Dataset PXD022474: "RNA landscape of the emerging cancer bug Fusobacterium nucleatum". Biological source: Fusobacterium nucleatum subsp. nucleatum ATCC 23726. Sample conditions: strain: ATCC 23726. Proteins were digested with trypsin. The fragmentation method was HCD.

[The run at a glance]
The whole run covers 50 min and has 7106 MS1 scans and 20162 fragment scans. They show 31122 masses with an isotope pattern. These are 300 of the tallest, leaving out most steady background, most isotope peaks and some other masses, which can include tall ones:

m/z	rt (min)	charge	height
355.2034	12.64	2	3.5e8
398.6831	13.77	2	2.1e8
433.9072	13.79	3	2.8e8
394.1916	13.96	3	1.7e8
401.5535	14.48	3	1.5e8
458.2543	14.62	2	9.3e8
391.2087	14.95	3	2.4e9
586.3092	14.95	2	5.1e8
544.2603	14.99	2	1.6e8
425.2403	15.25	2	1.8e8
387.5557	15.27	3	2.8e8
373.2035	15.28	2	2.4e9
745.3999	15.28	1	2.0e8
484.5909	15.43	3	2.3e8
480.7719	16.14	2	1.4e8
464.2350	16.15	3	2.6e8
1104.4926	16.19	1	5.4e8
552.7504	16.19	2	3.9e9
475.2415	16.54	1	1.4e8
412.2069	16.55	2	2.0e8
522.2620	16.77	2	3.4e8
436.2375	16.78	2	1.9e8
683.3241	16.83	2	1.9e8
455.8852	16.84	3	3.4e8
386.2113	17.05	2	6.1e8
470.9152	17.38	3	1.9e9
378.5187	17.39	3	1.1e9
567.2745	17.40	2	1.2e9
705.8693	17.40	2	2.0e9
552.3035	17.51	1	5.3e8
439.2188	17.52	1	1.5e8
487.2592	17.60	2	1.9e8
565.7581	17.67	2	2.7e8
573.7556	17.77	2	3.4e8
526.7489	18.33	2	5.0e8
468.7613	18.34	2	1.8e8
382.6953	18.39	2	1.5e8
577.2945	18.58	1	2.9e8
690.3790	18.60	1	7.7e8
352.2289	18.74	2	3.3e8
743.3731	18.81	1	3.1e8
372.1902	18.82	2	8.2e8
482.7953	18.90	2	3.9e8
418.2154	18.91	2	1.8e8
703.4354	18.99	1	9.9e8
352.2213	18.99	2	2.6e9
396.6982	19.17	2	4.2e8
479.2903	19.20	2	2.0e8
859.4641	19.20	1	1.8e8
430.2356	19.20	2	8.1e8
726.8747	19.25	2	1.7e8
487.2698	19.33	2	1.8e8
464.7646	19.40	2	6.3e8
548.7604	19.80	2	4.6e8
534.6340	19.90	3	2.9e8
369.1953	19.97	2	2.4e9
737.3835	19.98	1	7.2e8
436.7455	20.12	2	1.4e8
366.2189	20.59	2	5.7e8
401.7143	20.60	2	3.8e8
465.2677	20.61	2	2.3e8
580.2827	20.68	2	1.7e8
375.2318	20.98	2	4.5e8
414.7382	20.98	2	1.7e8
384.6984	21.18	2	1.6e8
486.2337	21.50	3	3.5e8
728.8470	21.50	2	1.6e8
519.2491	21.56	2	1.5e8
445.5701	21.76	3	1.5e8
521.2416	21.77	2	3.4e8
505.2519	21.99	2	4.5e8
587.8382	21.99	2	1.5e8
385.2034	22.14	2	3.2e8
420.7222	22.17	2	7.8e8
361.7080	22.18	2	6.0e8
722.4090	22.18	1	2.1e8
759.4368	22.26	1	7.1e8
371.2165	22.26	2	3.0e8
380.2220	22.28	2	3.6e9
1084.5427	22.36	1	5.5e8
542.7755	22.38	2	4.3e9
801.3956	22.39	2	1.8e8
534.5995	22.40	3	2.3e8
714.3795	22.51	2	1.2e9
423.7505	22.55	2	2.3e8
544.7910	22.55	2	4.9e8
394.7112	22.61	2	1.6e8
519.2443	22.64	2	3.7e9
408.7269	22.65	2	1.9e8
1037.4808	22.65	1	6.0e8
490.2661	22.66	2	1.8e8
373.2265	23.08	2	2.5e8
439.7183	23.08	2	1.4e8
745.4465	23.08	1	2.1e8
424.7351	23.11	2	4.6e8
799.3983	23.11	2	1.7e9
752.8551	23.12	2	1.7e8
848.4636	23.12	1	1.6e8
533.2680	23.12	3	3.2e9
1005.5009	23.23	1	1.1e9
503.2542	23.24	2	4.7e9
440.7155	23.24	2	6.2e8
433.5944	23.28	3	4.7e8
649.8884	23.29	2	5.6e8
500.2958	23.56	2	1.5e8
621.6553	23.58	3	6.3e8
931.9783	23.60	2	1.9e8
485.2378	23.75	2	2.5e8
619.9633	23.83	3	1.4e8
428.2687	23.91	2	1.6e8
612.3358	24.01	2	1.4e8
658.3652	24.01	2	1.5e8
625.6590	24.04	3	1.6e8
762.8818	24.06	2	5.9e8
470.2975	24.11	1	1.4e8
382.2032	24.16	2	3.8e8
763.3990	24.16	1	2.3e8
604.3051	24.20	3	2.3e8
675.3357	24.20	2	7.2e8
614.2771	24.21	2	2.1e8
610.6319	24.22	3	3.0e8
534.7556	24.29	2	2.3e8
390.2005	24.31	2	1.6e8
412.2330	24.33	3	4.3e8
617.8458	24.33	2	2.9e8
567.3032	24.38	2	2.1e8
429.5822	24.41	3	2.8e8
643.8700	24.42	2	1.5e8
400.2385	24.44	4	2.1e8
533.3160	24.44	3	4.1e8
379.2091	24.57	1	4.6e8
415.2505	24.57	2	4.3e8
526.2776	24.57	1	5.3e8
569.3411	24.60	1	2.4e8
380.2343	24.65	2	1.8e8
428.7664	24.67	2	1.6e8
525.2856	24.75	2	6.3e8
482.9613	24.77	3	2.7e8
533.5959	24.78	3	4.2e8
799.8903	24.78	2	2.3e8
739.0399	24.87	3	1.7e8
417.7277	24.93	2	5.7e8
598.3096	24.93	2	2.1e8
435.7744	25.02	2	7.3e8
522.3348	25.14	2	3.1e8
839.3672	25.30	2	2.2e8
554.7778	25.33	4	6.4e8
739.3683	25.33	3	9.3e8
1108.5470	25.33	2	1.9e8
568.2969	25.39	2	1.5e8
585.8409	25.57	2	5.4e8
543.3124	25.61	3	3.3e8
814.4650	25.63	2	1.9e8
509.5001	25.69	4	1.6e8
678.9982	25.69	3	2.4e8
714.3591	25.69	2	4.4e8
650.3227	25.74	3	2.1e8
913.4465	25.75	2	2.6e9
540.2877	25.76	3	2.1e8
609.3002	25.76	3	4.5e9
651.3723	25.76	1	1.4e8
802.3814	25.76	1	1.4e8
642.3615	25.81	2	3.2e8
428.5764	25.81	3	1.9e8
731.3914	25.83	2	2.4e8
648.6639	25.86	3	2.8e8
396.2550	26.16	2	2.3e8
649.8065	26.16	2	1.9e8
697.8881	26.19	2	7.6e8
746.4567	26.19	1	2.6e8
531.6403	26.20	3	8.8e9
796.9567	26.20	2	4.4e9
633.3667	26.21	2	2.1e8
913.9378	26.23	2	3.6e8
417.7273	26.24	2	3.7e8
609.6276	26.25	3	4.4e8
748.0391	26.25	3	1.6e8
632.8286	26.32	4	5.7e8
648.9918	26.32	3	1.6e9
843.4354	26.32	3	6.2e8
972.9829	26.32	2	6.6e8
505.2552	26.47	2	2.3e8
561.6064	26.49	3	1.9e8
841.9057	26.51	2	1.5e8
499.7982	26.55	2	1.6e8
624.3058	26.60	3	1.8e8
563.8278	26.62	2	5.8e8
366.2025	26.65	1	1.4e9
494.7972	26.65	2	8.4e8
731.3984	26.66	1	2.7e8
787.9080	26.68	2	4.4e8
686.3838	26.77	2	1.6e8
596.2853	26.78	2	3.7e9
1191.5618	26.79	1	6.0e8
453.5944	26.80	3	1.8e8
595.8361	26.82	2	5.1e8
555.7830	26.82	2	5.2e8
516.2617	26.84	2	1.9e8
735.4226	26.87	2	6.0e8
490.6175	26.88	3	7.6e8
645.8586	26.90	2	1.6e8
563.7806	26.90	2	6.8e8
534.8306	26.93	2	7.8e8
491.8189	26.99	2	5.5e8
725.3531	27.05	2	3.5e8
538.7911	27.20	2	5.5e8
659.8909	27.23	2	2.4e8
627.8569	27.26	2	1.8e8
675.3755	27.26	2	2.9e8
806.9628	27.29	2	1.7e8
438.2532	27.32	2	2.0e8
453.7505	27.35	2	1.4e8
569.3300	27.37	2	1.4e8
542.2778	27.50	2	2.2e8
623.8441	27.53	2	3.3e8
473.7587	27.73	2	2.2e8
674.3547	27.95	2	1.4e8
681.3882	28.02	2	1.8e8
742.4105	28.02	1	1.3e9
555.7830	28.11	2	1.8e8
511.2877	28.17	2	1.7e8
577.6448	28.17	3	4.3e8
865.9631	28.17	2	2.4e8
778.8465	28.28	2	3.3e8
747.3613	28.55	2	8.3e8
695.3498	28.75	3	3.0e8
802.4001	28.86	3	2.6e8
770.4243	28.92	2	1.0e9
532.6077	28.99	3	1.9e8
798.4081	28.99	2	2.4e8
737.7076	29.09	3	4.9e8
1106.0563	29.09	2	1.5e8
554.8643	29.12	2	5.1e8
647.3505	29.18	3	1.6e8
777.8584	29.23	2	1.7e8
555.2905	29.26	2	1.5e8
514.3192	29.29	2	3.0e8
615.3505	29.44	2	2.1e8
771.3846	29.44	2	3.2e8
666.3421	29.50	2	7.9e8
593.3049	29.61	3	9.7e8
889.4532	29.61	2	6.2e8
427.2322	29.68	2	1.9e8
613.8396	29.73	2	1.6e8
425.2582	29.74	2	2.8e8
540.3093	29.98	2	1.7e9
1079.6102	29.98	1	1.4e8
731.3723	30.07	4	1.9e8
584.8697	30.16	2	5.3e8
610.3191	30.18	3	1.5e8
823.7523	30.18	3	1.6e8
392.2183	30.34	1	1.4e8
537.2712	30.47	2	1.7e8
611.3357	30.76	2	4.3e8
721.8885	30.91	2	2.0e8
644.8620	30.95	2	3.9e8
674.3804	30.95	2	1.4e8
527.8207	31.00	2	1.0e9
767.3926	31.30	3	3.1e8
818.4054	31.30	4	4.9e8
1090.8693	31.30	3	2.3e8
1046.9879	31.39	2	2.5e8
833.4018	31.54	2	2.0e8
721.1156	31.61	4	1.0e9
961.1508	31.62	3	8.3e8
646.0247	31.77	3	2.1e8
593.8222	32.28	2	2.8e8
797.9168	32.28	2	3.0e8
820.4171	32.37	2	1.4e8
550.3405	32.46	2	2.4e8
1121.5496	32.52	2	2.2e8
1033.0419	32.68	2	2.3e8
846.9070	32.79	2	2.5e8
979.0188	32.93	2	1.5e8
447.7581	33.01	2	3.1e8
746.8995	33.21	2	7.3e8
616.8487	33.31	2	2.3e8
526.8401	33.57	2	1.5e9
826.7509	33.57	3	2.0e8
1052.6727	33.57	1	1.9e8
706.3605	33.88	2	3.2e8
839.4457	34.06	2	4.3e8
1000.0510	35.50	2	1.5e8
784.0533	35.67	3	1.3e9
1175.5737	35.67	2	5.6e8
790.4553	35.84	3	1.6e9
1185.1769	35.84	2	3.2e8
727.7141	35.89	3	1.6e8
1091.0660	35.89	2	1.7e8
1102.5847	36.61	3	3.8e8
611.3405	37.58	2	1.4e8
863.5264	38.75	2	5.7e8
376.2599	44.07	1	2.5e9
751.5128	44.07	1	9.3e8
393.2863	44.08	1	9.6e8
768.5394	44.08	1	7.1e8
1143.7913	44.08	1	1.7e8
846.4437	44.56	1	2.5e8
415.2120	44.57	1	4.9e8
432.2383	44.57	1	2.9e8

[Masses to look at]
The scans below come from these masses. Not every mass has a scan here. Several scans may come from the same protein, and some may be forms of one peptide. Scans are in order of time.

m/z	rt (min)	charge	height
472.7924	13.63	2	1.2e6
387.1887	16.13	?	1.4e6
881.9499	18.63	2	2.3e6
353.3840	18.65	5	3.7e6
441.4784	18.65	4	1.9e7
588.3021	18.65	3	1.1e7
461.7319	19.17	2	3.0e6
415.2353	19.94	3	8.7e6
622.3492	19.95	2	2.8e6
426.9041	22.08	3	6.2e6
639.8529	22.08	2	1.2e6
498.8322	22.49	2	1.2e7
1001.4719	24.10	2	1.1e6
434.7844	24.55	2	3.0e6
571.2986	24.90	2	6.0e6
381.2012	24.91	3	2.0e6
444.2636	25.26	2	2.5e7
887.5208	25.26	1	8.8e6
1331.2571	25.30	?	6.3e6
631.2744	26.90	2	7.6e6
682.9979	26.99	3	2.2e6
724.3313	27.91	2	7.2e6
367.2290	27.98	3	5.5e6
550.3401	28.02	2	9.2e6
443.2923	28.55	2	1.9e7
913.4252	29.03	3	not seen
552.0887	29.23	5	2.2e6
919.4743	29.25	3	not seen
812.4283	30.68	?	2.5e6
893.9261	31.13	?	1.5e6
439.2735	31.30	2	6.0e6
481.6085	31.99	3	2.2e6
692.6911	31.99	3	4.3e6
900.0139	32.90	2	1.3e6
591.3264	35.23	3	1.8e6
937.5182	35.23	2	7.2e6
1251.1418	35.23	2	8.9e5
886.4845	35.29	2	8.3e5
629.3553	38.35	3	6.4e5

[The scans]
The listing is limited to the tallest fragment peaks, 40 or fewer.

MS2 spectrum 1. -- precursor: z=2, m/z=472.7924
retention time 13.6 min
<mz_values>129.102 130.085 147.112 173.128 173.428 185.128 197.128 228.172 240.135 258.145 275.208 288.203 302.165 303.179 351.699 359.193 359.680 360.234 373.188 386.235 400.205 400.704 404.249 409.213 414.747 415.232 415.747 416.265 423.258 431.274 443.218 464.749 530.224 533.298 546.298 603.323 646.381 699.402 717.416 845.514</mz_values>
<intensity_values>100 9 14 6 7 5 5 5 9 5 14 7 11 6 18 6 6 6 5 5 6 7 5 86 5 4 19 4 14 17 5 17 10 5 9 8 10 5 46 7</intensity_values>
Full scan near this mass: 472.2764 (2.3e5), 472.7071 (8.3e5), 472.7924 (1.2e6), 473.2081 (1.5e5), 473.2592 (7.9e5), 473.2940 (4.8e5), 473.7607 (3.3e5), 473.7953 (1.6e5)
Fragment assignments: y1-H2O (129.102) | y1-NH3 (130.085) | y1 (147.112) | b2 (228.172) | y4-H2O^2+ (258.145) | y2 (275.208) | y3-H2O (386.235) | y3 (404.249) | y7-NH3^2+ (414.747) | y7^2+ (423.258) | internal ALEE (443.218) | y4 (533.298) | y5 (646.381) | y6-H2O (699.402) | y6 (717.416) | y7 (845.514)
Best match: VKALEEKK
Estimated confidence: 99%
From: UDP-3-O-acylglucosamine N-acyltransferase (lpxD, Q8R6D9)

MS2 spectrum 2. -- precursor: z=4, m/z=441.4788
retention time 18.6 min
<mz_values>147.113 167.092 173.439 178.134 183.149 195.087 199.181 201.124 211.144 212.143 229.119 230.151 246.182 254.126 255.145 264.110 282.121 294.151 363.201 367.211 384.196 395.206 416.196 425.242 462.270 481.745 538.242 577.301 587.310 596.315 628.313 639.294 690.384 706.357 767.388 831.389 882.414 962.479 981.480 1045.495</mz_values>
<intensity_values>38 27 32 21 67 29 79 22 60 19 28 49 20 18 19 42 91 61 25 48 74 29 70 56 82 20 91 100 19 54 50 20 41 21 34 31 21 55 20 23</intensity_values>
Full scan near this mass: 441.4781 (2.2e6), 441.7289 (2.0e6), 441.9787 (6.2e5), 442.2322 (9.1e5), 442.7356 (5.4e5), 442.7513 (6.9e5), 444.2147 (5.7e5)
Fragment assignments: y1 (147.113) | a2 (199.181) | y2-CH4SO (230.151) | y2 (294.151) | y6-CH4SO^2+ (384.196) | y6^2+ (416.196) | y10-CH4SO^2+ (596.315) | y10^2+ (628.313) | y6-CH4SO (767.388) | y6 (831.389) | y7-CH4SO (882.414) | y8-CH4SO (981.480) | y8 (1045.495)
Best match: ILSGHPLVDHREDM[Oxidation]K
Estimated confidence: 90%
From: UDP-3-O-acylglucosamine N-acyltransferase (lpxD, Q8R6D9)

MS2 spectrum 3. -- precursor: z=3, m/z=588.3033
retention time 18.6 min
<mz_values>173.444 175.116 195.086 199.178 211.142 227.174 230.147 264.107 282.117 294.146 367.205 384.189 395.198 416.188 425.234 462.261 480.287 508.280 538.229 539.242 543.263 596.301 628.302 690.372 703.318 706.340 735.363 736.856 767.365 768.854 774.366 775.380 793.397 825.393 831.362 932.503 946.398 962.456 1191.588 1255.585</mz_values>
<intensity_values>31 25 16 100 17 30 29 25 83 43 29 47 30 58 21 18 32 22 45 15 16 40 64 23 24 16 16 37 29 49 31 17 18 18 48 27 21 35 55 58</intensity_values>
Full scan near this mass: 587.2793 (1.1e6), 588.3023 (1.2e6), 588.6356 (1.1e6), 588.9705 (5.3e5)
Same neutral mass as scan 2, at another charge and at about the same time. The peaks in common include scan 2's y2, y6^2+ and y10^2+.
Fragment assignments: a2 (199.178) | b2 (227.174) | y2-CH4SO (230.147) | internal SGH-H2O (264.107) | internal SGH (282.117) | y2 (294.146) | y6-CH4SO^2+ (384.189) | internal LSGH (395.198) | y6^2+ (416.188) | internal PLVD (425.234) | a5 (480.287) | b5 (508.280) | internal DHRE (538.229) | y10-CH4SO^2+ (596.301) | y10^2+ (628.302) | b13^2+ (735.363) | y13-CH4SO^2+ (736.856) | y6-CH4SO (767.365) | y13^2+ (768.854) | y14-CH4SO^2+ (793.397) | y14^2+ (825.393) | y6 (831.362) | b9 (932.503) | y7 (946.398) | y10-CH4SO (1191.588) | y10 (1255.585)
Best match: ILSGHPLVDHREDM[Oxidation]K
Estimated confidence: 90%
From: UDP-3-O-acylglucosamine N-acyltransferase (lpxD, Q8R6D9)

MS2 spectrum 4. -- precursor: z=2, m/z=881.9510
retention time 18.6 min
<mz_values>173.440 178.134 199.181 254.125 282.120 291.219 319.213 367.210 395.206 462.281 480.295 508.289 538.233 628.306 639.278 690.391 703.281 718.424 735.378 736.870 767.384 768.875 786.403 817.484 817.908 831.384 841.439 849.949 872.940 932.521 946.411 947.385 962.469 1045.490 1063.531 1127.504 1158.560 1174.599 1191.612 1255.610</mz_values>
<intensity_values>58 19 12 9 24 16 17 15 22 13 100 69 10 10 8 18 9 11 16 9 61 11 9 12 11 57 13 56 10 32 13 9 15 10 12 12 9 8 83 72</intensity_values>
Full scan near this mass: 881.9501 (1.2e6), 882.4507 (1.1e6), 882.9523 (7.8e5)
Same neutral mass as scan 3, at another charge and at about the same time. Recurring here: that scan's b5, b9, b13^2+, y7, y10 and y10^2+.
Fragment assignments: a2 (199.181) | internal SGH (282.120) | internal LSGH (395.206) | a5 (480.295) | b5 (508.289) | y10^2+ (628.306) | b7 (718.424) | b13^2+ (735.378) | y13-CH4SO^2+ (736.870) | y6-CH4SO (767.384) | y13^2+ (768.875) | b8 (817.484) | y6 (831.384) | p-CH4SO^2+ (849.949) | p-H2O^2+ (872.940) | b9 (932.521) | y7 (946.411) | y8 (1045.490) | y9 (1158.560) | y10-CH4SO (1191.612) | y10 (1255.610)
Best match: ILSGHPLVDHREDM[Oxidation]K
Estimated confidence: 99%
From: UDP-3-O-acylglucosamine N-acyltransferase (lpxD, Q8R6D9)

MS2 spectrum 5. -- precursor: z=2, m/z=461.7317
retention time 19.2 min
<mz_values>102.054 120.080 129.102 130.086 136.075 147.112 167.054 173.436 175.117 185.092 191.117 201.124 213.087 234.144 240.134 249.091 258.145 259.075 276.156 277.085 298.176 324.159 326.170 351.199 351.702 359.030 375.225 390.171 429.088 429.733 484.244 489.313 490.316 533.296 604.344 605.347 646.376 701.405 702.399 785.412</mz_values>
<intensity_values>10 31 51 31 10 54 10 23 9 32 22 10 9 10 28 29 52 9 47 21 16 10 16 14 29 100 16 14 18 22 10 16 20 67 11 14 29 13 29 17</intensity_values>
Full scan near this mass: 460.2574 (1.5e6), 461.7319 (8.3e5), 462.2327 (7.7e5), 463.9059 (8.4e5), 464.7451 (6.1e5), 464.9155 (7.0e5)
Fragment assignments: imm. E (102.054) | y1-H2O (129.102) | y1-NH3 (130.086) | y1 (147.112) | b2-CH4SO (213.087) | a2 (249.091) | y2-H2O (258.145) | b2-H2O (259.075) | y2 (276.156) | b2 (277.085) | b3-CH4SO (326.170) | y3 (375.225) | b3 (390.171) | p-CH4SO^2+ (429.733) | b5-CH4SO (484.244) | y5 (533.296) | y6 (646.376)
Best match: M[Oxidation]EIASVEK
Estimated confidence: 99%
From: Cytosol non-specific dipeptidase (pepD, D5REV5)

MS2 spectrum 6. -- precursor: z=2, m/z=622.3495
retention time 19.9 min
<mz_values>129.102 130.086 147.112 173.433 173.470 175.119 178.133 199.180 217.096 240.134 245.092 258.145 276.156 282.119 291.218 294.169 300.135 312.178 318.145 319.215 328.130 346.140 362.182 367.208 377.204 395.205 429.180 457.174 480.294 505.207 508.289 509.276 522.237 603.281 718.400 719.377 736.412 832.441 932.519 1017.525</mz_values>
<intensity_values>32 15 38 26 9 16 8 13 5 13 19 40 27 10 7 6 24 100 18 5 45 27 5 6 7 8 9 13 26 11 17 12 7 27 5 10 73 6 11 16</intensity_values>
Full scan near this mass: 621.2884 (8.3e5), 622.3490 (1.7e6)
Compared with scan 4, the neutral mass is about 519.20 Da lighter. Recurring here: scan 4's b5 and b9. Moved by the same mass: that scan's y6 to 312.178 (y2 here), y10 to 736.412 (y6 here).
Fragment assignments: y1 (175.119) | a2 (199.180) | internal LSG-H2O (240.134) | internal LSG (258.145) | internal SGH (282.119) | b6-H2O^2+ (294.169) | y2 (312.178) | internal LSGH (395.205) | a5 (480.294) | b5 (508.289) | y6-H2O (718.400) | y6 (736.412) | b9 (932.519) | y9 (1017.525)
Best match: ILSGHPLVDHR
Estimated confidence: 90%
From: UDP-3-O-acylglucosamine N-acyltransferase (lpxD, Q8R6D9)

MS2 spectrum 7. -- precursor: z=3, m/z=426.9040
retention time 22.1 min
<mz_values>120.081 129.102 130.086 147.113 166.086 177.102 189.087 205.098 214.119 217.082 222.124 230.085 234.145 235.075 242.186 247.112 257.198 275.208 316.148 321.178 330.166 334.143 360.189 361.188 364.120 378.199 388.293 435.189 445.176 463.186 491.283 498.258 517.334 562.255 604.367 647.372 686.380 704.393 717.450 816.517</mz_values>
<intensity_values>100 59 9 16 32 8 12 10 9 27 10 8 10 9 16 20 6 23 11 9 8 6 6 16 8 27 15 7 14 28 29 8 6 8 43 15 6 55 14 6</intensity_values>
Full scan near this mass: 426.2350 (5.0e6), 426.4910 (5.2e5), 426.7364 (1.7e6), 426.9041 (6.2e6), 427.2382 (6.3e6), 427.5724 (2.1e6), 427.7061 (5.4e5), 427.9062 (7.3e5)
Fragment assignments: y1-H2O (129.102) | y1-NH3 (130.086) | y1 (147.113) | b2 (247.112) | y2-H2O (257.198) | y2 (275.208) | internal SEV (316.148) | internal ISE (330.166) | b3 (334.143) | internal M[Oxidation]SE (364.120) | y3 (388.293) | a4 (435.189) | b4-H2O (445.176) | b4 (463.186) | b5-CH4SO (498.258) | y4 (517.334) | b5 (562.255) | y5 (604.367) | y6 (717.450) | y7 (816.517)
Best match: VM[Oxidation]SEVISEIKK
Estimated confidence: 99%
From: Cytosol non-specific dipeptidase (pepD, D5REV5)

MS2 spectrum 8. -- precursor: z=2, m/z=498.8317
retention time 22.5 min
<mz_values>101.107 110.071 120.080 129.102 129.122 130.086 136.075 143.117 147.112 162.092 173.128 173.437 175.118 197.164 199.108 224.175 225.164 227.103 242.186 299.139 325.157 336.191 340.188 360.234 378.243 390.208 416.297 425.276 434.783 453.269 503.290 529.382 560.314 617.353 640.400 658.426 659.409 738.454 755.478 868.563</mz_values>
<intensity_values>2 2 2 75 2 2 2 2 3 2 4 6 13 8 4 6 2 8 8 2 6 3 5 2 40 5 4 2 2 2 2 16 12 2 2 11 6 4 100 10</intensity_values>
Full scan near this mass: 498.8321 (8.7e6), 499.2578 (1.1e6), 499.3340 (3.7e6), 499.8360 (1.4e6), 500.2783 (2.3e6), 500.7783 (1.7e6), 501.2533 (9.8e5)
Fragment assignments: a1 (101.107) | y1 (175.118) | internal PE-CO (199.108) | b2-H2O (224.175) | internal PE (227.103) | b2 (242.186) | internal LPE (340.188) | y6^2+ (378.243) | y3 (416.297) | y7^2+ (434.783) | internal LPEL (453.269) | y4 (529.382) | y5 (658.426) | y6-NH3 (738.454) | y6 (755.478) | y7 (868.563)
Best match: KLPELLKR
Estimated confidence: 99%
From: UDP-3-O-acylglucosamine N-acyltransferase (lpxD, Q8R6D9)

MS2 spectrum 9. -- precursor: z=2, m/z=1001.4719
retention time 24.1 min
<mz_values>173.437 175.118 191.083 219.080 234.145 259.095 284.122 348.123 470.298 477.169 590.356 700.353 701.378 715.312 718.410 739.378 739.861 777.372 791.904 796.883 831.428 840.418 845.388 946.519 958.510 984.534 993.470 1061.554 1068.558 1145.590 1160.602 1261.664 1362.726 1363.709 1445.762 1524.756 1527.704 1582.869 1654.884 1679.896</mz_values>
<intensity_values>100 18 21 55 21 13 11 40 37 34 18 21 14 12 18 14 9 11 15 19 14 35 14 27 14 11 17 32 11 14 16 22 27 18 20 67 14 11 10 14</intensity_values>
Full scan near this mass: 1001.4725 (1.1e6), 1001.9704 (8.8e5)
Fragment assignments: a2 (191.083) | b2 (219.080) | y2 (234.145) | b3-CH4SO (284.122) | b3 (348.123) | b4 (477.169) | y5 (590.356) | y6-NH3 (701.378) | y6 (718.410) | y8 (946.519) | y9 (1061.554) | y10 (1160.602) | y11 (1261.664) | y12 (1362.726)
Best match: M[Oxidation]AEEYTTVDLDQKDISK
Estimated confidence: 99%
From: Threonine/alanine tRNA ligase second additional domain protein (HMPREF0397_2077, D5RFU2)

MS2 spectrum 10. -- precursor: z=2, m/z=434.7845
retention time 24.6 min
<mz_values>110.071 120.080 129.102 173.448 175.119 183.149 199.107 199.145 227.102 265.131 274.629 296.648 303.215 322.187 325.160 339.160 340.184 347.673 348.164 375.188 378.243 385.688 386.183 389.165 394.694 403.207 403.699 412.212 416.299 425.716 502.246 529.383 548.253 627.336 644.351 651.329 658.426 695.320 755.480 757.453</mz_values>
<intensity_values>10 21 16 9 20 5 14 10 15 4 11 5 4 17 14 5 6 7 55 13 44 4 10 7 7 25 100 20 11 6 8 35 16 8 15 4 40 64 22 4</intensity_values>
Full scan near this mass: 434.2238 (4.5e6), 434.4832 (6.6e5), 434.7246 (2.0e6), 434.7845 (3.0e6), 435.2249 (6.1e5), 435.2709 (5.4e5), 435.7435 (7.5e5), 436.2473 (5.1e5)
Relative to scan 8, this peptide measures about 128.09 Da lighter. Recurring here: scan 8's y1, y3, y4, y5, y6 and y6^2+.
Fragment assignments: y1 (175.119) | a2 (183.149) | y2 (303.215) | b3 (340.184) | y6^2+ (378.243) | y3 (416.299) | y4 (529.383) | y5 (658.426) | y6 (755.480)
Best match: LPELLKR
Estimated confidence: 95%
From: UDP-3-O-acylglucosamine N-acyltransferase (lpxD, Q8R6D9)

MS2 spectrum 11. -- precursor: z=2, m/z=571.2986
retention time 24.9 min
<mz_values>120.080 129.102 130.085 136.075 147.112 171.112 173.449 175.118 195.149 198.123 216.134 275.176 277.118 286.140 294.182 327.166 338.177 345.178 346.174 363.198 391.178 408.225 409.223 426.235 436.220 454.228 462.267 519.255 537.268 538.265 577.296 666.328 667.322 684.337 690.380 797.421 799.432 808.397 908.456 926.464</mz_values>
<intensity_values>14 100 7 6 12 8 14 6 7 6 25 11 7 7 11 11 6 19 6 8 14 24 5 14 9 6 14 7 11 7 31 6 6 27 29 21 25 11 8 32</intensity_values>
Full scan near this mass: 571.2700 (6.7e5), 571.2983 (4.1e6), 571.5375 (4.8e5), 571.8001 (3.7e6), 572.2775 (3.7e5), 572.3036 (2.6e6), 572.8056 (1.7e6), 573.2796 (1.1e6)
Fragment assignments: imm. F (120.080) | y1-H2O (129.102) | y1-NH3 (130.085) | y1 (147.112) | b2-H2O (198.123) | b2 (216.134) | internal FE (277.118) | y2 (294.182) | b3-H2O (327.166) | b3 (345.178) | y3 (408.225) | y4-H2O (519.255) | y4 (537.268) | y5-H2O (666.328) | y5 (684.337) | y6 (797.421) | y7-H2O (908.456) | y7 (926.464)
Best match: SKEIFENFK
Estimated confidence: 99%
From: Cytosol non-specific dipeptidase (pepD, D5REV5)

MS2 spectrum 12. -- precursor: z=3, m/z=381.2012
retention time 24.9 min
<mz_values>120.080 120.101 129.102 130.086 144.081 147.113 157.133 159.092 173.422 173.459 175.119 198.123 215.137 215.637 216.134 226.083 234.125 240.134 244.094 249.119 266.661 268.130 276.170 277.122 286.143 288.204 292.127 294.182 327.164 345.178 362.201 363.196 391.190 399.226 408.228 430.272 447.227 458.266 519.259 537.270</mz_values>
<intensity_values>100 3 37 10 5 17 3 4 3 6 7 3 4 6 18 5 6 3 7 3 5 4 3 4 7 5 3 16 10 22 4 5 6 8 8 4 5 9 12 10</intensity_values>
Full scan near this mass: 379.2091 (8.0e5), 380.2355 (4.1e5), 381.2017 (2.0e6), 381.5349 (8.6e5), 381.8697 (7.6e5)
The same neutral mass as scan 11, in a different charge state and at about the same time. Shared peaks include scan 11's b2, b3, y1, y2, y3 and y4.
Fragment assignments: imm. F (120.080) | y1-H2O (129.102) | y1-NH3 (130.086) | y1 (147.113) | b2-H2O (198.123) | b2 (216.134) | internal EN-H2O (226.083) | internal EN (244.094) | y2-H2O (276.170) | y2 (294.182) | b3-H2O (327.164) | b3 (345.178) | y3 (408.228) | b4 (458.266) | y4-H2O (519.259) | y4 (537.270)
Best match: SKEIFENFK
Estimated confidence: 99%
From: Cytosol non-specific dipeptidase (pepD, D5REV5)

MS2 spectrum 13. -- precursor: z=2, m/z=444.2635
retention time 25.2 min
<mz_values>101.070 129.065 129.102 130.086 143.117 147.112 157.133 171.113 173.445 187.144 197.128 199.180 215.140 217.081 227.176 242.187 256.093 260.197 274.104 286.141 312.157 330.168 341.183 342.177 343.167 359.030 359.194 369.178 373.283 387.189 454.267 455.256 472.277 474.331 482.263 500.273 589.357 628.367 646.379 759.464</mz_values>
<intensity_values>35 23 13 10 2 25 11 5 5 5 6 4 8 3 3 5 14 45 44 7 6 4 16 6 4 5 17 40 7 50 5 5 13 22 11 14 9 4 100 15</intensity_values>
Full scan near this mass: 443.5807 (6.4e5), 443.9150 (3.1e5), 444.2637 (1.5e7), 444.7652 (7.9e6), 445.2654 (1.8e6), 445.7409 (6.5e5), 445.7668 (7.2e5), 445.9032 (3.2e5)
Fragment assignments: a2 (101.070) | b2 (129.065) | y1-H2O (129.102) | y1-NH3 (130.086) | internal IG-CO (143.117) | y1 (147.112) | internal IG (171.113) | internal TI-CO (187.144) | internal TI-H2O (197.128) | internal II-CO (199.180) | internal TI (215.140) | internal DT (217.081) | internal II (227.176) | y2-H2O (242.187) | internal GDT-H2O (256.093) | y2 (260.197) | internal GDT (274.104) | internal IGD (286.141) | internal DTI-H2O (312.157) | internal DTI (330.168) | y3 (373.283) | internal IGDT (387.189) | y4 (474.331) | y5 (589.357) | y6-H2O (628.367) | y6 (646.379) | y7 (759.464)
Best match: GAIGDTIIK
Estimated confidence: 99%
From: UDP-3-O-acylglucosamine N-acyltransferase (lpxD, Q8R6D9)

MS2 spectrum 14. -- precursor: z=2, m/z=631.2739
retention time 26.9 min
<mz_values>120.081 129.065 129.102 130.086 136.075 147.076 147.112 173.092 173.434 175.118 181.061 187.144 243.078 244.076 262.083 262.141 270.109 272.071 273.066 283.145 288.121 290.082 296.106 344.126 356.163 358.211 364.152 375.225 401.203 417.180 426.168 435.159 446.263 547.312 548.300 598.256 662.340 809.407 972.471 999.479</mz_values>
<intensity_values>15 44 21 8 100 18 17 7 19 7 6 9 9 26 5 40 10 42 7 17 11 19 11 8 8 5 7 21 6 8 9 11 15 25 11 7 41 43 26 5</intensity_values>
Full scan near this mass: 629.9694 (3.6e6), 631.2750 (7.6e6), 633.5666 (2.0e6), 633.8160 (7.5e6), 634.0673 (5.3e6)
Fragment assignments: imm. F (120.081) | y1-H2O (129.102) | y1-NH3 (130.086) | imm. Y (136.075) | y1 (147.112) | internal TA (173.092) | y2 (262.141) | internal DTA-H2O (270.109) | b2-H2O (272.071) | internal DTA (288.121) | b2 (290.082) | internal FDT (364.152) | y3 (375.225) | internal DTAI (401.203) | internal YFD (426.168) | y4 (446.263) | y5 (547.312) | y6 (662.340) | y7 (809.407) | y8 (972.471)
Best match: EC[Carbamidomethyl]YFDTAIDK
Estimated confidence: 99%
From: Cytosol non-specific dipeptidase (pepD, D5REV5)

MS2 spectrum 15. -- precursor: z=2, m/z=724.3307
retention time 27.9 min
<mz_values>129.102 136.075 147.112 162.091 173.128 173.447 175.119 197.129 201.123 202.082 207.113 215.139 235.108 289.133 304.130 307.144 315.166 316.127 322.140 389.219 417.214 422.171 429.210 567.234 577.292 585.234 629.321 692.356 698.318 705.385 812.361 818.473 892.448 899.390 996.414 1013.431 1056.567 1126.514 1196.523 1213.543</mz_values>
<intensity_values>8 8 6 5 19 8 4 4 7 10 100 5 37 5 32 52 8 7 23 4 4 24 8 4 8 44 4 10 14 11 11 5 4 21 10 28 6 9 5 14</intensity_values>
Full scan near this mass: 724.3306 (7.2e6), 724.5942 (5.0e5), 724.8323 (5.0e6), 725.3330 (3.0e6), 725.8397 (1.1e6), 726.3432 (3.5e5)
Fragment assignments: y1-H2O (129.102) | imm. Y (136.075) | y1 (147.112) | internal SL-CO (173.128) | internal SL (201.123) | internal NS (202.082) | a2 (207.113) | b2 (235.108) | y2-H2O (289.133) | b3-H2O (304.130) | y2 (307.144) | internal SLN (315.166) | internal NSN (316.127) | b3 (322.140) | b4-H2O (417.214) | y3 (422.171) | internal LNSN (429.210) | y4 (585.234) | y5 (698.318) | y6 (812.361) | y7 (899.390) | y8-NH3 (996.414) | y8 (1013.431) | y9 (1126.514) | y10-NH3 (1196.523) | y10 (1213.543)
Best match: SFSLNSNIYDC[Carbamidomethyl]K
Estimated confidence: 99%
From: Threonine/alanine tRNA ligase second additional domain protein (HMPREF0397_2077, D5RFU2)

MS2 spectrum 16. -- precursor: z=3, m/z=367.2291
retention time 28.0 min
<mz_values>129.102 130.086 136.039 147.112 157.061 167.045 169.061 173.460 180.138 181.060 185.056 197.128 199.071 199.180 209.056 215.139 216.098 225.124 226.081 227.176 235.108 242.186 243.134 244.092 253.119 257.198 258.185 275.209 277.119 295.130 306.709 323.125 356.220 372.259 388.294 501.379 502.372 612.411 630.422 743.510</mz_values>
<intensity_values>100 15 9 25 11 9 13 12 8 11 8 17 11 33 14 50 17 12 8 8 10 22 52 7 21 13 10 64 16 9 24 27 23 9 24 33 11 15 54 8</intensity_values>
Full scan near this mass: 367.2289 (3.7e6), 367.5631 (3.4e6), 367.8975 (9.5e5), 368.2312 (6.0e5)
Fragment assignments: y1-H2O (129.102) | y1-NH3 (130.086) | y1 (147.112) | a2 (216.098) | b2-H2O (226.081) | b2 (244.092) | y2-H2O (257.198) | y2-NH3 (258.185) | y2 (275.209) | y5-H2O^2+ (306.709) | internal ELI (356.220) | y6^2+ (372.259) | y3 (388.294) | y4 (501.379) | y5-H2O (612.411) | y5 (630.422) | y6 (743.510)
Best match: NELIELIKK
Estimated confidence: 99%
From: Threonine/alanine tRNA ligase second additional domain protein (HMPREF0397_2077, D5RFU2)

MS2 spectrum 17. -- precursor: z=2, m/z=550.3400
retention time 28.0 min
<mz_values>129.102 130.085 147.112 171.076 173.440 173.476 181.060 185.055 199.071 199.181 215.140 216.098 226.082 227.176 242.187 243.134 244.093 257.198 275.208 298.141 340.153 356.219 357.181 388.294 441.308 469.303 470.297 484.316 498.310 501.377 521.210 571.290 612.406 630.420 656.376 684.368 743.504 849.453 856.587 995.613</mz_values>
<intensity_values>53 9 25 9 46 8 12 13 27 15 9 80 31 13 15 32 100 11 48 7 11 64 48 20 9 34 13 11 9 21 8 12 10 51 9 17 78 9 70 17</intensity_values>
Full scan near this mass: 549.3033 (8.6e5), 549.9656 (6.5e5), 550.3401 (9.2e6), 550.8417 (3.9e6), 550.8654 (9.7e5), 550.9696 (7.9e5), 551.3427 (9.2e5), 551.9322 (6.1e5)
Same neutral mass as scan 16, at another charge and at about the same time. The peaks in common include that scan's b2, y1, y2, y3, y4, y5 and y6.
Fragment assignments: y1-H2O (129.102) | y1-NH3 (130.085) | y1 (147.112) | internal LI-CO (199.181) | internal EL-CO (215.140) | a2 (216.098) | b2-H2O (226.082) | internal LI (227.176) | internal IK (242.187) | internal EL (243.134) | b2 (244.093) | y2-H2O (257.198) | y2 (275.208) | b3-NH3 (340.153) | internal ELI (356.219) | b3 (357.181) | y3 (388.294) | internal LIEL (469.303) | y8-H2O^2+ (484.316) | y4 (501.377) | y5-H2O (612.406) | y5 (630.420) | y6 (743.504) | y7 (856.587)
Best match: NELIELIKK
Estimated confidence: 99%
From: Threonine/alanine tRNA ligase second additional domain protein (HMPREF0397_2077, D5RFU2)

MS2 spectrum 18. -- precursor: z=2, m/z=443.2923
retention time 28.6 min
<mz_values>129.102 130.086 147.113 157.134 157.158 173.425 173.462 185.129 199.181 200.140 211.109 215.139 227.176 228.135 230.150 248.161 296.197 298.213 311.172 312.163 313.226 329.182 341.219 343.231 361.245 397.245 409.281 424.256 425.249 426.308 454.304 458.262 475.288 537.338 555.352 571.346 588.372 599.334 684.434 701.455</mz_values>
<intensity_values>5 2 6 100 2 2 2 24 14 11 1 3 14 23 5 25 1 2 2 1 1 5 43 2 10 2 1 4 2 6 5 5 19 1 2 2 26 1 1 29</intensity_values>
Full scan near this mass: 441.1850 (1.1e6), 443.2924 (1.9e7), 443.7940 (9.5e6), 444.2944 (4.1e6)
Fragment assignments: y1-H2O (129.102) | y1-NH3 (130.086) | y1 (147.113) | a2 (157.134) | b2 (185.129) | internal II-CO (199.181) | internal LN-CO (200.140) | internal IT (215.139) | internal II (227.176) | internal LN (228.135) | y2-H2O (230.150) | y2 (248.161) | b3 (298.213) | internal NIT-H2O (311.172) | internal NIT (329.182) | internal ILN (341.219) | y3-H2O (343.231) | y3 (361.245) | internal IILN (454.304) | y4-NH3 (458.262) | y4 (475.288) | y5-NH3 (571.346) | y5 (588.372) | y6-NH3 (684.434) | y6 (701.455)
Best match: AIILNITK
Estimated confidence: 99%
From: Threonine/alanine tRNA ligase second additional domain protein (HMPREF0397_2077, D5RFU2)

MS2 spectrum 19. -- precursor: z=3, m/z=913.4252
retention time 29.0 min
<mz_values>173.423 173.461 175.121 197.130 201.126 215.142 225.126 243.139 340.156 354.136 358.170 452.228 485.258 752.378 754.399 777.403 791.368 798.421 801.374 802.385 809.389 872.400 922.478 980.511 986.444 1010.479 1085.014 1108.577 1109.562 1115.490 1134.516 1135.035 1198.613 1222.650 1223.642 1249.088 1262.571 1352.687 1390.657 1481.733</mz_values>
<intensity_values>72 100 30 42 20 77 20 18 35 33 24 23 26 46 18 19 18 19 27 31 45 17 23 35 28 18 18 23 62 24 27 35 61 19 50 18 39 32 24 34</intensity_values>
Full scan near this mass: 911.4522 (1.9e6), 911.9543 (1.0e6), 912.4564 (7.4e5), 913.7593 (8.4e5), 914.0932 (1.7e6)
Fragment assignments: y1 (175.121) | a2 (215.142) | b2-H2O (225.126) | b2 (243.139) | b3-H2O (340.156) | y3 (485.258) | y7 (872.400) | y8 (986.444) | y9 (1115.490) | y11 (1390.657)
Best match: EIDITFNEEKEKFENANSDFYR
Estimated confidence: 90%
From: Cytosol non-specific dipeptidase (pepD, D5REV5)

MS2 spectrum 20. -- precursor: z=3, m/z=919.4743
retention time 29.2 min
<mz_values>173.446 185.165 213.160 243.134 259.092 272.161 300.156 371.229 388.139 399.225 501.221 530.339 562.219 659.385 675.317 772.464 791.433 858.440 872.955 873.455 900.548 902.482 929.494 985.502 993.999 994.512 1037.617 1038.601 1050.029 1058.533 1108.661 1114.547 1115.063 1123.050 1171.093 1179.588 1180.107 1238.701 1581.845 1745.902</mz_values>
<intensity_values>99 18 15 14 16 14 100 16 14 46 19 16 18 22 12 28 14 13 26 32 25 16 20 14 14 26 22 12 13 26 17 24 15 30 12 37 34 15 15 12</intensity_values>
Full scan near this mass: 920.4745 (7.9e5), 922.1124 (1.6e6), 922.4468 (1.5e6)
Fragment assignments: internal IV-CO (185.165) | internal IV (213.160) | internal IE (243.134) | internal EE (259.092) | a3 (272.161) | b3 (300.156) | a4 (371.229) | b4 (399.225) | internal IEEE (501.221) | y4 (530.339) | y5 (659.385) | y6 (772.464) | y13^2+ (791.433) | y14^2+ (872.955) | y14^2+ isotope (873.455) | y7 (900.548) | y15^2+ (929.494) | y16-NH3^2+ (985.502) | y16^2+ (993.999) | b9-H2O (994.512) | y8 (1037.617) | y17-NH3^2+ (1050.029) | y17^2+ (1058.533) | y9 (1108.661) | y18-NH3^2+ (1114.547) | y18^2+ (1123.050) | y19-NH3^2+ (1171.093) | y19^2+ (1179.588) | y13 (1581.845)
Best match: ADIVIEEEIYTNEEAHKIENLRK
Estimated confidence: 99%
From: Threonine/alanine tRNA ligase second additional domain protein (HMPREF0397_2077, D5RFU2)

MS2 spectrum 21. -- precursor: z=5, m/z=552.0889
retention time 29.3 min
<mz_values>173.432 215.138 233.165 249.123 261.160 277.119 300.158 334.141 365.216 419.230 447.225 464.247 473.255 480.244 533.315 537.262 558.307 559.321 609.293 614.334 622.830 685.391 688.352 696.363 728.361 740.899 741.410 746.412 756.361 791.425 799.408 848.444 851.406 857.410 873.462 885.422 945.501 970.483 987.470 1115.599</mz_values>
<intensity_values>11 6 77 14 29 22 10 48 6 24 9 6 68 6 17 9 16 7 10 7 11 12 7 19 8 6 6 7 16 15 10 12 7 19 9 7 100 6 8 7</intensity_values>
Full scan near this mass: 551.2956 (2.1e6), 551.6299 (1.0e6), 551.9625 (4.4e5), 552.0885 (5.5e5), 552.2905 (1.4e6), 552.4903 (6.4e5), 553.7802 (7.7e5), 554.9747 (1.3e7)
Fragment assignments: b3 (300.158) | y12^2+ (740.899) | y13^2+ (791.425)
Best match: ADIVIEEEIYTNEEAHKIENLRK
Estimated confidence: 60%
From: Threonine/alanine tRNA ligase second additional domain protein (HMPREF0397_2077, D5RFU2), if the peptide is right

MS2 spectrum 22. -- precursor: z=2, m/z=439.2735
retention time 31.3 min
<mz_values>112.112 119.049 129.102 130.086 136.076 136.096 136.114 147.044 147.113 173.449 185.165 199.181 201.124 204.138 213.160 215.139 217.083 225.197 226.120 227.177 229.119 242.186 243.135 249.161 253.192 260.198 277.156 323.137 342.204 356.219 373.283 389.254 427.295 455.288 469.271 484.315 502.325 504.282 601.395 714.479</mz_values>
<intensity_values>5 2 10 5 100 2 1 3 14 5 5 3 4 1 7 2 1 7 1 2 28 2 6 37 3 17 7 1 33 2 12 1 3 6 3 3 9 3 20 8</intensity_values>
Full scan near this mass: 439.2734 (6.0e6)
Fragment assignments: y1-H2O (129.102) | y1-NH3 (130.086) | imm. Y (136.076) | y1 (147.113) | internal LV-CO (185.165) | internal LL-CO (199.181) | internal VE-CO (201.124) | internal LV (213.160) | internal EL-CO (215.139) | internal LL (227.177) | internal VE (229.119) | y2-H2O (242.186) | internal EL (243.135) | a2 (249.161) | y2 (260.198) | b2 (277.156) | internal LVE (342.204) | internal ELL (356.219) | y3 (373.283) | internal LVEL (455.288) | y4-H2O (484.315) | y4 (502.325) | y5 (601.395) | y6 (714.479)
Best match: YLVELLK
Estimated confidence: 99%
From: Cytosol non-specific dipeptidase (pepD, D5REV5)

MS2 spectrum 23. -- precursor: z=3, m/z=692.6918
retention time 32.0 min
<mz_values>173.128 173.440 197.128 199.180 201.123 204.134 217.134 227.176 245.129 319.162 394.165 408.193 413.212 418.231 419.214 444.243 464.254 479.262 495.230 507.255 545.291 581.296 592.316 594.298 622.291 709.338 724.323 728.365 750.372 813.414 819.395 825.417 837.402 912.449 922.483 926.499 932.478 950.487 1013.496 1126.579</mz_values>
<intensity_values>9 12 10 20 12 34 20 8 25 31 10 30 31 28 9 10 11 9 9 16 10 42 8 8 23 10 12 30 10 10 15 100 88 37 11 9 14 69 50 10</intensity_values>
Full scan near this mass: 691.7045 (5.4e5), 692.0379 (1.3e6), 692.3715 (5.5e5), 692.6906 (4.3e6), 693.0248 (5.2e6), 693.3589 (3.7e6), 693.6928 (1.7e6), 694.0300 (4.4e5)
Fragment assignments: a2 (173.128) | internal IL-CO (199.180) | b2 (201.123) | y2 (204.134) | internal PF-CO (217.134) | internal IL (227.176) | internal PF (245.129) | y3 (319.162) | internal TYE (394.165) | internal PFY (408.193) | y7^2+ (413.212) | y4 (418.231) | b4 (444.243) | y9^2+ (507.255) | b5 (545.291) | y5 (581.296) | internal PFYVD (622.291) | y6 (728.365) | b7-H2O (819.395) | y7 (825.417) | b7 (837.402) | y8 (912.449) | b8-H2O (932.478) | b8 (950.487) | y9 (1013.496) | y10 (1126.579)
Best match: ISDKTYEILTSPFYVDGK
Estimated confidence: 99%
From: Threonine/alanine tRNA ligase second additional domain protein (HMPREF0397_2077, D5RFU2)

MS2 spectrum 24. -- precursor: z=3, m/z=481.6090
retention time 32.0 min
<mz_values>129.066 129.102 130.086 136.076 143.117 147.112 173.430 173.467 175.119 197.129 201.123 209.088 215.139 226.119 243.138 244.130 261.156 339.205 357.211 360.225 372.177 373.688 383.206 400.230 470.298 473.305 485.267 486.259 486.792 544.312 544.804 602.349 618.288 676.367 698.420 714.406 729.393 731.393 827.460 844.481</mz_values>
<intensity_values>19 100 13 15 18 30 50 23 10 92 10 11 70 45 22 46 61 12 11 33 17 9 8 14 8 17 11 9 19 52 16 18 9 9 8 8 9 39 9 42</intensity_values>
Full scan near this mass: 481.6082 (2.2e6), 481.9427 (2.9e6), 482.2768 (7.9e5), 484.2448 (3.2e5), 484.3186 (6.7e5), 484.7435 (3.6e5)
Fragment assignments: y1-H2O (129.102) | y1-NH3 (130.086) | y1 (147.112) | a2 (215.139) | b2 (243.138) | y2-NH3 (244.130) | y2 (261.156) | internal IDK (357.211) | y3 (360.225) | internal LEE (372.177) | internal IIDK (470.298) | y4 (473.305) | internal DKLE (486.259) | y8^2+ (486.792) | y9^2+ (544.312) | y5 (602.349) | y6 (731.393) | y7-NH3 (827.460) | y7 (844.481)
Best match: EIIDKLEELVNK
Estimated confidence: 99%
From: Threonine/alanine tRNA ligase second additional domain protein (HMPREF0397_2077, D5RFU2)

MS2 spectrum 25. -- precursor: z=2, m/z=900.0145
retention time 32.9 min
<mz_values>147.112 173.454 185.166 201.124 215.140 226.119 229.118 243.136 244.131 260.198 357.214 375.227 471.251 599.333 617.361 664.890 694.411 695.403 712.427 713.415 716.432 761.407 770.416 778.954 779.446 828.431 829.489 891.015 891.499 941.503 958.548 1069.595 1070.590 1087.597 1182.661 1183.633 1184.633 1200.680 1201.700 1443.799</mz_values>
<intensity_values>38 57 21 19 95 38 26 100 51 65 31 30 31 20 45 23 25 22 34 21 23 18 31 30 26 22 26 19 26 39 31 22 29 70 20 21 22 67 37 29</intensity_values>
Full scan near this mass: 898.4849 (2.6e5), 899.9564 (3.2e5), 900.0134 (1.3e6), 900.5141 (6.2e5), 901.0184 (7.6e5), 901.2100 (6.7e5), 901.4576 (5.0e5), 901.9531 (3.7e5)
Against scan 24, this peptide measures about 356.21 Da heavier. Recurring here: scan 24's b2 and y1. Moved by the same mass: that scan's y2 to 617.361 (y5 here), y3 to 716.432 (y6 here), y5 to 958.548 (y8 here), y6 to 1087.597 (y9 here), y7 to 1200.680 (y10 here).
Fragment assignments: y1 (147.112) | internal ID-CO (201.124) | a2 (215.140) | internal ID (229.118) | b2 (243.136) | internal DK (244.131) | y2 (260.198) | y3-H2O (357.214) | y3 (375.227) | b4 (471.251) | b5 (599.333) | y5 (617.361) | y11^2+ (664.890) | b6-H2O (694.411) | b6-NH3 (695.403) | b6 (712.427) | y12-H2O^2+ (713.415) | y6 (716.432) | b13-H2O^2+ (761.407) | b13^2+ (770.416) | y13^2+ (778.954) | p-H2O^2+ (891.015) | p-NH3^2+ (891.499) | y8 (958.548) | y9-H2O (1069.595) | y9-NH3 (1070.590) | y9 (1087.597) | b10 (1182.661) | y10-NH3 (1183.633) | y10-NH3 isotope (1184.633) | y10 (1200.680) | y12 (1443.799)
Best match: EIIDKLEELVNKDIK
Estimated confidence: 99%
From: Threonine/alanine tRNA ligase second additional domain protein (HMPREF0397_2077, D5RFU2)

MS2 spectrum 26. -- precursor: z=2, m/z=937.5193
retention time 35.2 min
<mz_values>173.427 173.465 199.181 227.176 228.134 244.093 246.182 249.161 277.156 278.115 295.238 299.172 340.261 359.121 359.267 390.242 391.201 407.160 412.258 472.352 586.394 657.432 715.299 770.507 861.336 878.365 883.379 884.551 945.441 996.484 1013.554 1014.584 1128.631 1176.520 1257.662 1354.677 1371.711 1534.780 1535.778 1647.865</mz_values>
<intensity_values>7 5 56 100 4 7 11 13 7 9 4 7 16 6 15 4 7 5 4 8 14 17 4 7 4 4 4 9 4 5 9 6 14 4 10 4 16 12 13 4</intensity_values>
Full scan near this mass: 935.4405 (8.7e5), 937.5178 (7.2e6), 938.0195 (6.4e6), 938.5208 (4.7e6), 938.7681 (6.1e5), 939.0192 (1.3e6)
Fragment assignments: a2 (199.181) | b2 (227.176) | internal NL (228.134) | internal NE (244.093) | y2 (246.182) | internal IY-CO (249.161) | internal IY (277.156) | internal YN (278.115) | internal NLA (299.172) | b3 (340.261) | internal NED (359.121) | y3 (359.267) | internal LIY (390.242) | internal IYN (391.201) | internal YNE (407.160) | internal LANI (412.258) | y4 (472.352) | y5 (586.394) | y6 (657.432) | y8 (884.551) | y10 (1128.631) | y11 (1257.662) | y12-NH3 (1354.677) | y12 (1371.711) | y13 (1534.780) | y13 isotope (1535.778) | y14 (1647.865)
Best match: ILIYNEDENLANILVK
Estimated confidence: 99%
From: Threonine/alanine tRNA ligase second additional domain protein (HMPREF0397_2077, D5RFU2)

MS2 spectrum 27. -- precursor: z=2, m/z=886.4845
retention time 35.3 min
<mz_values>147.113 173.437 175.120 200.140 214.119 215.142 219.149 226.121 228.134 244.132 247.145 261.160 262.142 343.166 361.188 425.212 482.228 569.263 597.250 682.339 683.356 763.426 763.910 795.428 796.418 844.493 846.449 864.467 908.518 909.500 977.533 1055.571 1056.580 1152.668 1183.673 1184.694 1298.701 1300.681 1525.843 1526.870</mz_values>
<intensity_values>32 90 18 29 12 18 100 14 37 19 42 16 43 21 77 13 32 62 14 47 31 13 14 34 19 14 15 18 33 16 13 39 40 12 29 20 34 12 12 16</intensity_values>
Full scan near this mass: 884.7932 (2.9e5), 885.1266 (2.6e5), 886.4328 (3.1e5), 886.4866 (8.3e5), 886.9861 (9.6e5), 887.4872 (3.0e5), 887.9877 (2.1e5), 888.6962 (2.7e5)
Fragment assignments: y1 (147.113) | internal NL-CO (200.140) | internal VN (214.119) | a2 (219.149) | internal NL (228.134) | y2-H2O (244.132) | b2 (247.145) | internal FL (261.160) | y2 (262.142) | internal NLD (343.166) | b3 (361.188) | y4 (482.228) | y5 (569.263) | y6 (682.339) | y13^2+ (763.426) | y7 (795.428) | b7-H2O (846.449) | b7 (864.467) | y8 (908.518) | b8 (977.533) | y9 (1055.571) | y9 isotope (1056.580) | y10 (1183.673) | y11 (1298.701) | y13 (1525.843)
Best match: FVNLDKFLLLSGYDK
Estimated confidence: 99%
From: Threonine/alanine tRNA ligase second additional domain protein (HMPREF0397_2077, D5RFU2)

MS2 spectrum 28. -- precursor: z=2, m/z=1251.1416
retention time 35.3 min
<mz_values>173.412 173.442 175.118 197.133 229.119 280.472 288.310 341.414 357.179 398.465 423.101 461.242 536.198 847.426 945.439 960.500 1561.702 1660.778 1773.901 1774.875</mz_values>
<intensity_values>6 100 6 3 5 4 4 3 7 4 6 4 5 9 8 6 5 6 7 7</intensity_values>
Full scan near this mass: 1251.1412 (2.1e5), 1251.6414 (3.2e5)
Fragment assignments: y1 (175.118) | b2 (229.119) | b3 (357.179) | y8 (847.426) | y9 (960.500) | y15 (1660.778) | y16 (1773.901)
Best match: IDQIGTVIVEDEVEIGANTTIDR via the M+1 peak
Estimated confidence: 90%
From: UDP-3-O-acylglucosamine N-acyltransferase (lpxD, Q8R6D9)

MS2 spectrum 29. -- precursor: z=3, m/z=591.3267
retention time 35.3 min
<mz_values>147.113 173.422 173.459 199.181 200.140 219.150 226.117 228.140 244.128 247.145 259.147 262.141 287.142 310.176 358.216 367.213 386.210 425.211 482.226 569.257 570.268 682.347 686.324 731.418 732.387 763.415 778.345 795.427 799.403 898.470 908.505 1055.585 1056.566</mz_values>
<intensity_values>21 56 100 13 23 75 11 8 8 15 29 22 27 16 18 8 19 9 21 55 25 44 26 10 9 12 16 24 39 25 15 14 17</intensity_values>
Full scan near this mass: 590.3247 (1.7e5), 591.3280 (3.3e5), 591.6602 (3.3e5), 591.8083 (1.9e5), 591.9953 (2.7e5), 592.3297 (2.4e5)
The same neutral mass as scan 27, at another charge and at about the same time. Recurring here: that scan's y2, y4, y5, y6, y7, y8, y9 and y13^2+.
Fragment assignments: y1 (147.113) | a2 (219.150) | y2-H2O (244.128) | b2 (247.145) | y2 (262.141) | y3 (425.211) | y4 (482.226) | y5 (569.257) | y6 (682.347) | y13^2+ (763.415) | y7 (795.427) | y8 (908.505) | y9 (1055.585)
Best match: FVNLDKFLLLSGYDK
Estimated confidence: 99%
From: Threonine/alanine tRNA ligase second additional domain protein (HMPREF0397_2077, D5RFU2)

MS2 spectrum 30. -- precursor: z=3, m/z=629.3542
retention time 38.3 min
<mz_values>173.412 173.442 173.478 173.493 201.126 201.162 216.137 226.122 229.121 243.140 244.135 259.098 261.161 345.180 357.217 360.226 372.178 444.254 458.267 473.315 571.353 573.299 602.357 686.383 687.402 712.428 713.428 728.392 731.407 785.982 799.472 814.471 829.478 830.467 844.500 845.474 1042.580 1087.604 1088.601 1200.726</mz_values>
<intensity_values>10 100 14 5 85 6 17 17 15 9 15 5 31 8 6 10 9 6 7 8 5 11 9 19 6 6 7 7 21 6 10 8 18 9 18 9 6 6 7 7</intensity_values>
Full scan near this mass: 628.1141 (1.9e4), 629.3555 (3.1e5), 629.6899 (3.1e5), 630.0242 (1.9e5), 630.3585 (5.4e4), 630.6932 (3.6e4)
Against scan 24, the neutral mass is about 443.24 Da heavier. Recurring here: scan 24's y2, y3, y4, y5, y6 and y7. Moved by the same mass: that scan's b2 to 686.383 (b6 here).
Fragment assignments: a2 (201.126) | b2 (229.121) | y2-NH3 (244.135) | y2 (261.161) | internal SKE (345.180) | internal IDK (357.217) | y3 (360.226) | internal LEE (372.178) | b4 (444.254) | internal ISKE (458.267) | y4 (473.315) | b5 (573.299) | y5 (602.357) | b6 (686.383) | y6 (731.407) | b7 (799.472) | y14^2+ (829.478) | y7 (844.500) | b9 (1042.580) | y9 (1087.604) | y9 isotope (1088.601)
Best match: DISKEIIDKLEELVNK
Estimated confidence: 99%
From: Threonine/alanine tRNA ligase second additional domain protein (HMPREF0397_2077, D5RFU2)

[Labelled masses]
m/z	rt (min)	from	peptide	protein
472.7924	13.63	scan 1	VKALEEKK	lpxD
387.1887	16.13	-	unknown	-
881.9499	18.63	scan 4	ILSGHPLVDHREDM[Oxidation]K	lpxD
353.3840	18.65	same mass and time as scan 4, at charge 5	ILSGHPLVDHREDM[Oxidation]K	lpxD
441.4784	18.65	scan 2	ILSGHPLVDHREDM[Oxidation]K	lpxD
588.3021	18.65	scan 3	ILSGHPLVDHREDM[Oxidation]K	lpxD
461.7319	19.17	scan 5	M[Oxidation]EIASVEK	pepD
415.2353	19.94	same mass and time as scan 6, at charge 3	ILSGHPLVDHR	lpxD
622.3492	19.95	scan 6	ILSGHPLVDHR	lpxD
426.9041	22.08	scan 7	VM[Oxidation]SEVISEIKK	pepD
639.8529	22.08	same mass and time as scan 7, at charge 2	VM[Oxidation]SEVISEIKK	pepD
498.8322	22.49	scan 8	KLPELLKR	lpxD
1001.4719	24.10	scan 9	M[Oxidation]AEEYTTVDLDQKDISK	Threonine/alanine tRNA ligase second additional domain protein (D5RFU2)
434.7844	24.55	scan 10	LPELLKR	lpxD
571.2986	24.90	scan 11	SKEIFENFK	pepD
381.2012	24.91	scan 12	SKEIFENFK	pepD
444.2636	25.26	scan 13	GAIGDTIIK	lpxD
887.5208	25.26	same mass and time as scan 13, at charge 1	GAIGDTIIK	lpxD
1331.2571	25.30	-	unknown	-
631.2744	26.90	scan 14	EC[Carbamidomethyl]YFDTAIDK	pepD
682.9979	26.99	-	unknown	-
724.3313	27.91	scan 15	SFSLNSNIYDC[Carbamidomethyl]K	Threonine/alanine tRNA ligase second additional domain protein (D5RFU2)
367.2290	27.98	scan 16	NELIELIKK	Threonine/alanine tRNA ligase second additional domain protein (D5RFU2)
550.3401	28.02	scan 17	NELIELIKK	Threonine/alanine tRNA ligase second additional domain protein (D5RFU2)
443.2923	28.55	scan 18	AIILNITK	Threonine/alanine tRNA ligase second additional domain protein (D5RFU2)
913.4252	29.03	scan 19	EIDITFNEEKEKFENANSDFYR	pepD
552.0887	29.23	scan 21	ADIVIEEEIYTNEEAHKIENLRK (uncertain)	Threonine/alanine tRNA ligase second additional domain protein (D5RFU2), if the peptide is right
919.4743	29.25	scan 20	ADIVIEEEIYTNEEAHKIENLRK	Threonine/alanine tRNA ligase second additional domain protein (D5RFU2)
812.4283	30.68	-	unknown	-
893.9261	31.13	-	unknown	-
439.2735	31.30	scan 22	YLVELLK	pepD
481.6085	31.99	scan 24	EIIDKLEELVNK	Threonine/alanine tRNA ligase second additional domain protein (D5RFU2)
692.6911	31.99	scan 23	ISDKTYEILTSPFYVDGK	Threonine/alanine tRNA ligase second additional domain protein (D5RFU2)
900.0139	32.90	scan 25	EIIDKLEELVNKDIK	Threonine/alanine tRNA ligase second additional domain protein (D5RFU2)
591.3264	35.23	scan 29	FVNLDKFLLLSGYDK	Threonine/alanine tRNA ligase second additional domain protein (D5RFU2)
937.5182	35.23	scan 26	ILIYNEDENLANILVK	Threonine/alanine tRNA ligase second additional domain protein (D5RFU2)
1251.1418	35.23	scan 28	IDQIGTVIVEDEVEIGANTTIDR via the M+1 peak	lpxD
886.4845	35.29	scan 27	FVNLDKFLLLSGYDK	Threonine/alanine tRNA ligase second additional domain protein (D5RFU2)
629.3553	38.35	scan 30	DISKEIIDKLEELVNK	Threonine/alanine tRNA ligase second additional domain protein (D5RFU2)

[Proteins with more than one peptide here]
- Scans 1, 2, 3, 4, 6, 8, 10, 13 and 28: 7 peptides of UDP-3-O-acylglucosamine N-acyltransferase (lpxD, Q8R6D9). These scans cover residues 191-222, 296-310 and 317-332 of its 332 residues.
- Scans 5, 7, 11, 12, 14, 19 and 22: 6 peptides of Cytosol non-specific dipeptidase (pepD, D5REV5). These scans cover residues 186-207, 232-242, 263-272, 282-290, 466-473 and 477-483 of its 486 residues.
- Scans 9, 15, 16, 17, 18, 20, 23, 24, 25, 26, 27, 29 and 30: 11 peptides of Threonine/alanine tRNA ligase second additional domain protein (HMPREF0397_2077, D5RFU2). These scans cover residues 11-28, 101-155, 285-335 and 360-368 of its 373 residues. Scan 21 may belong here too.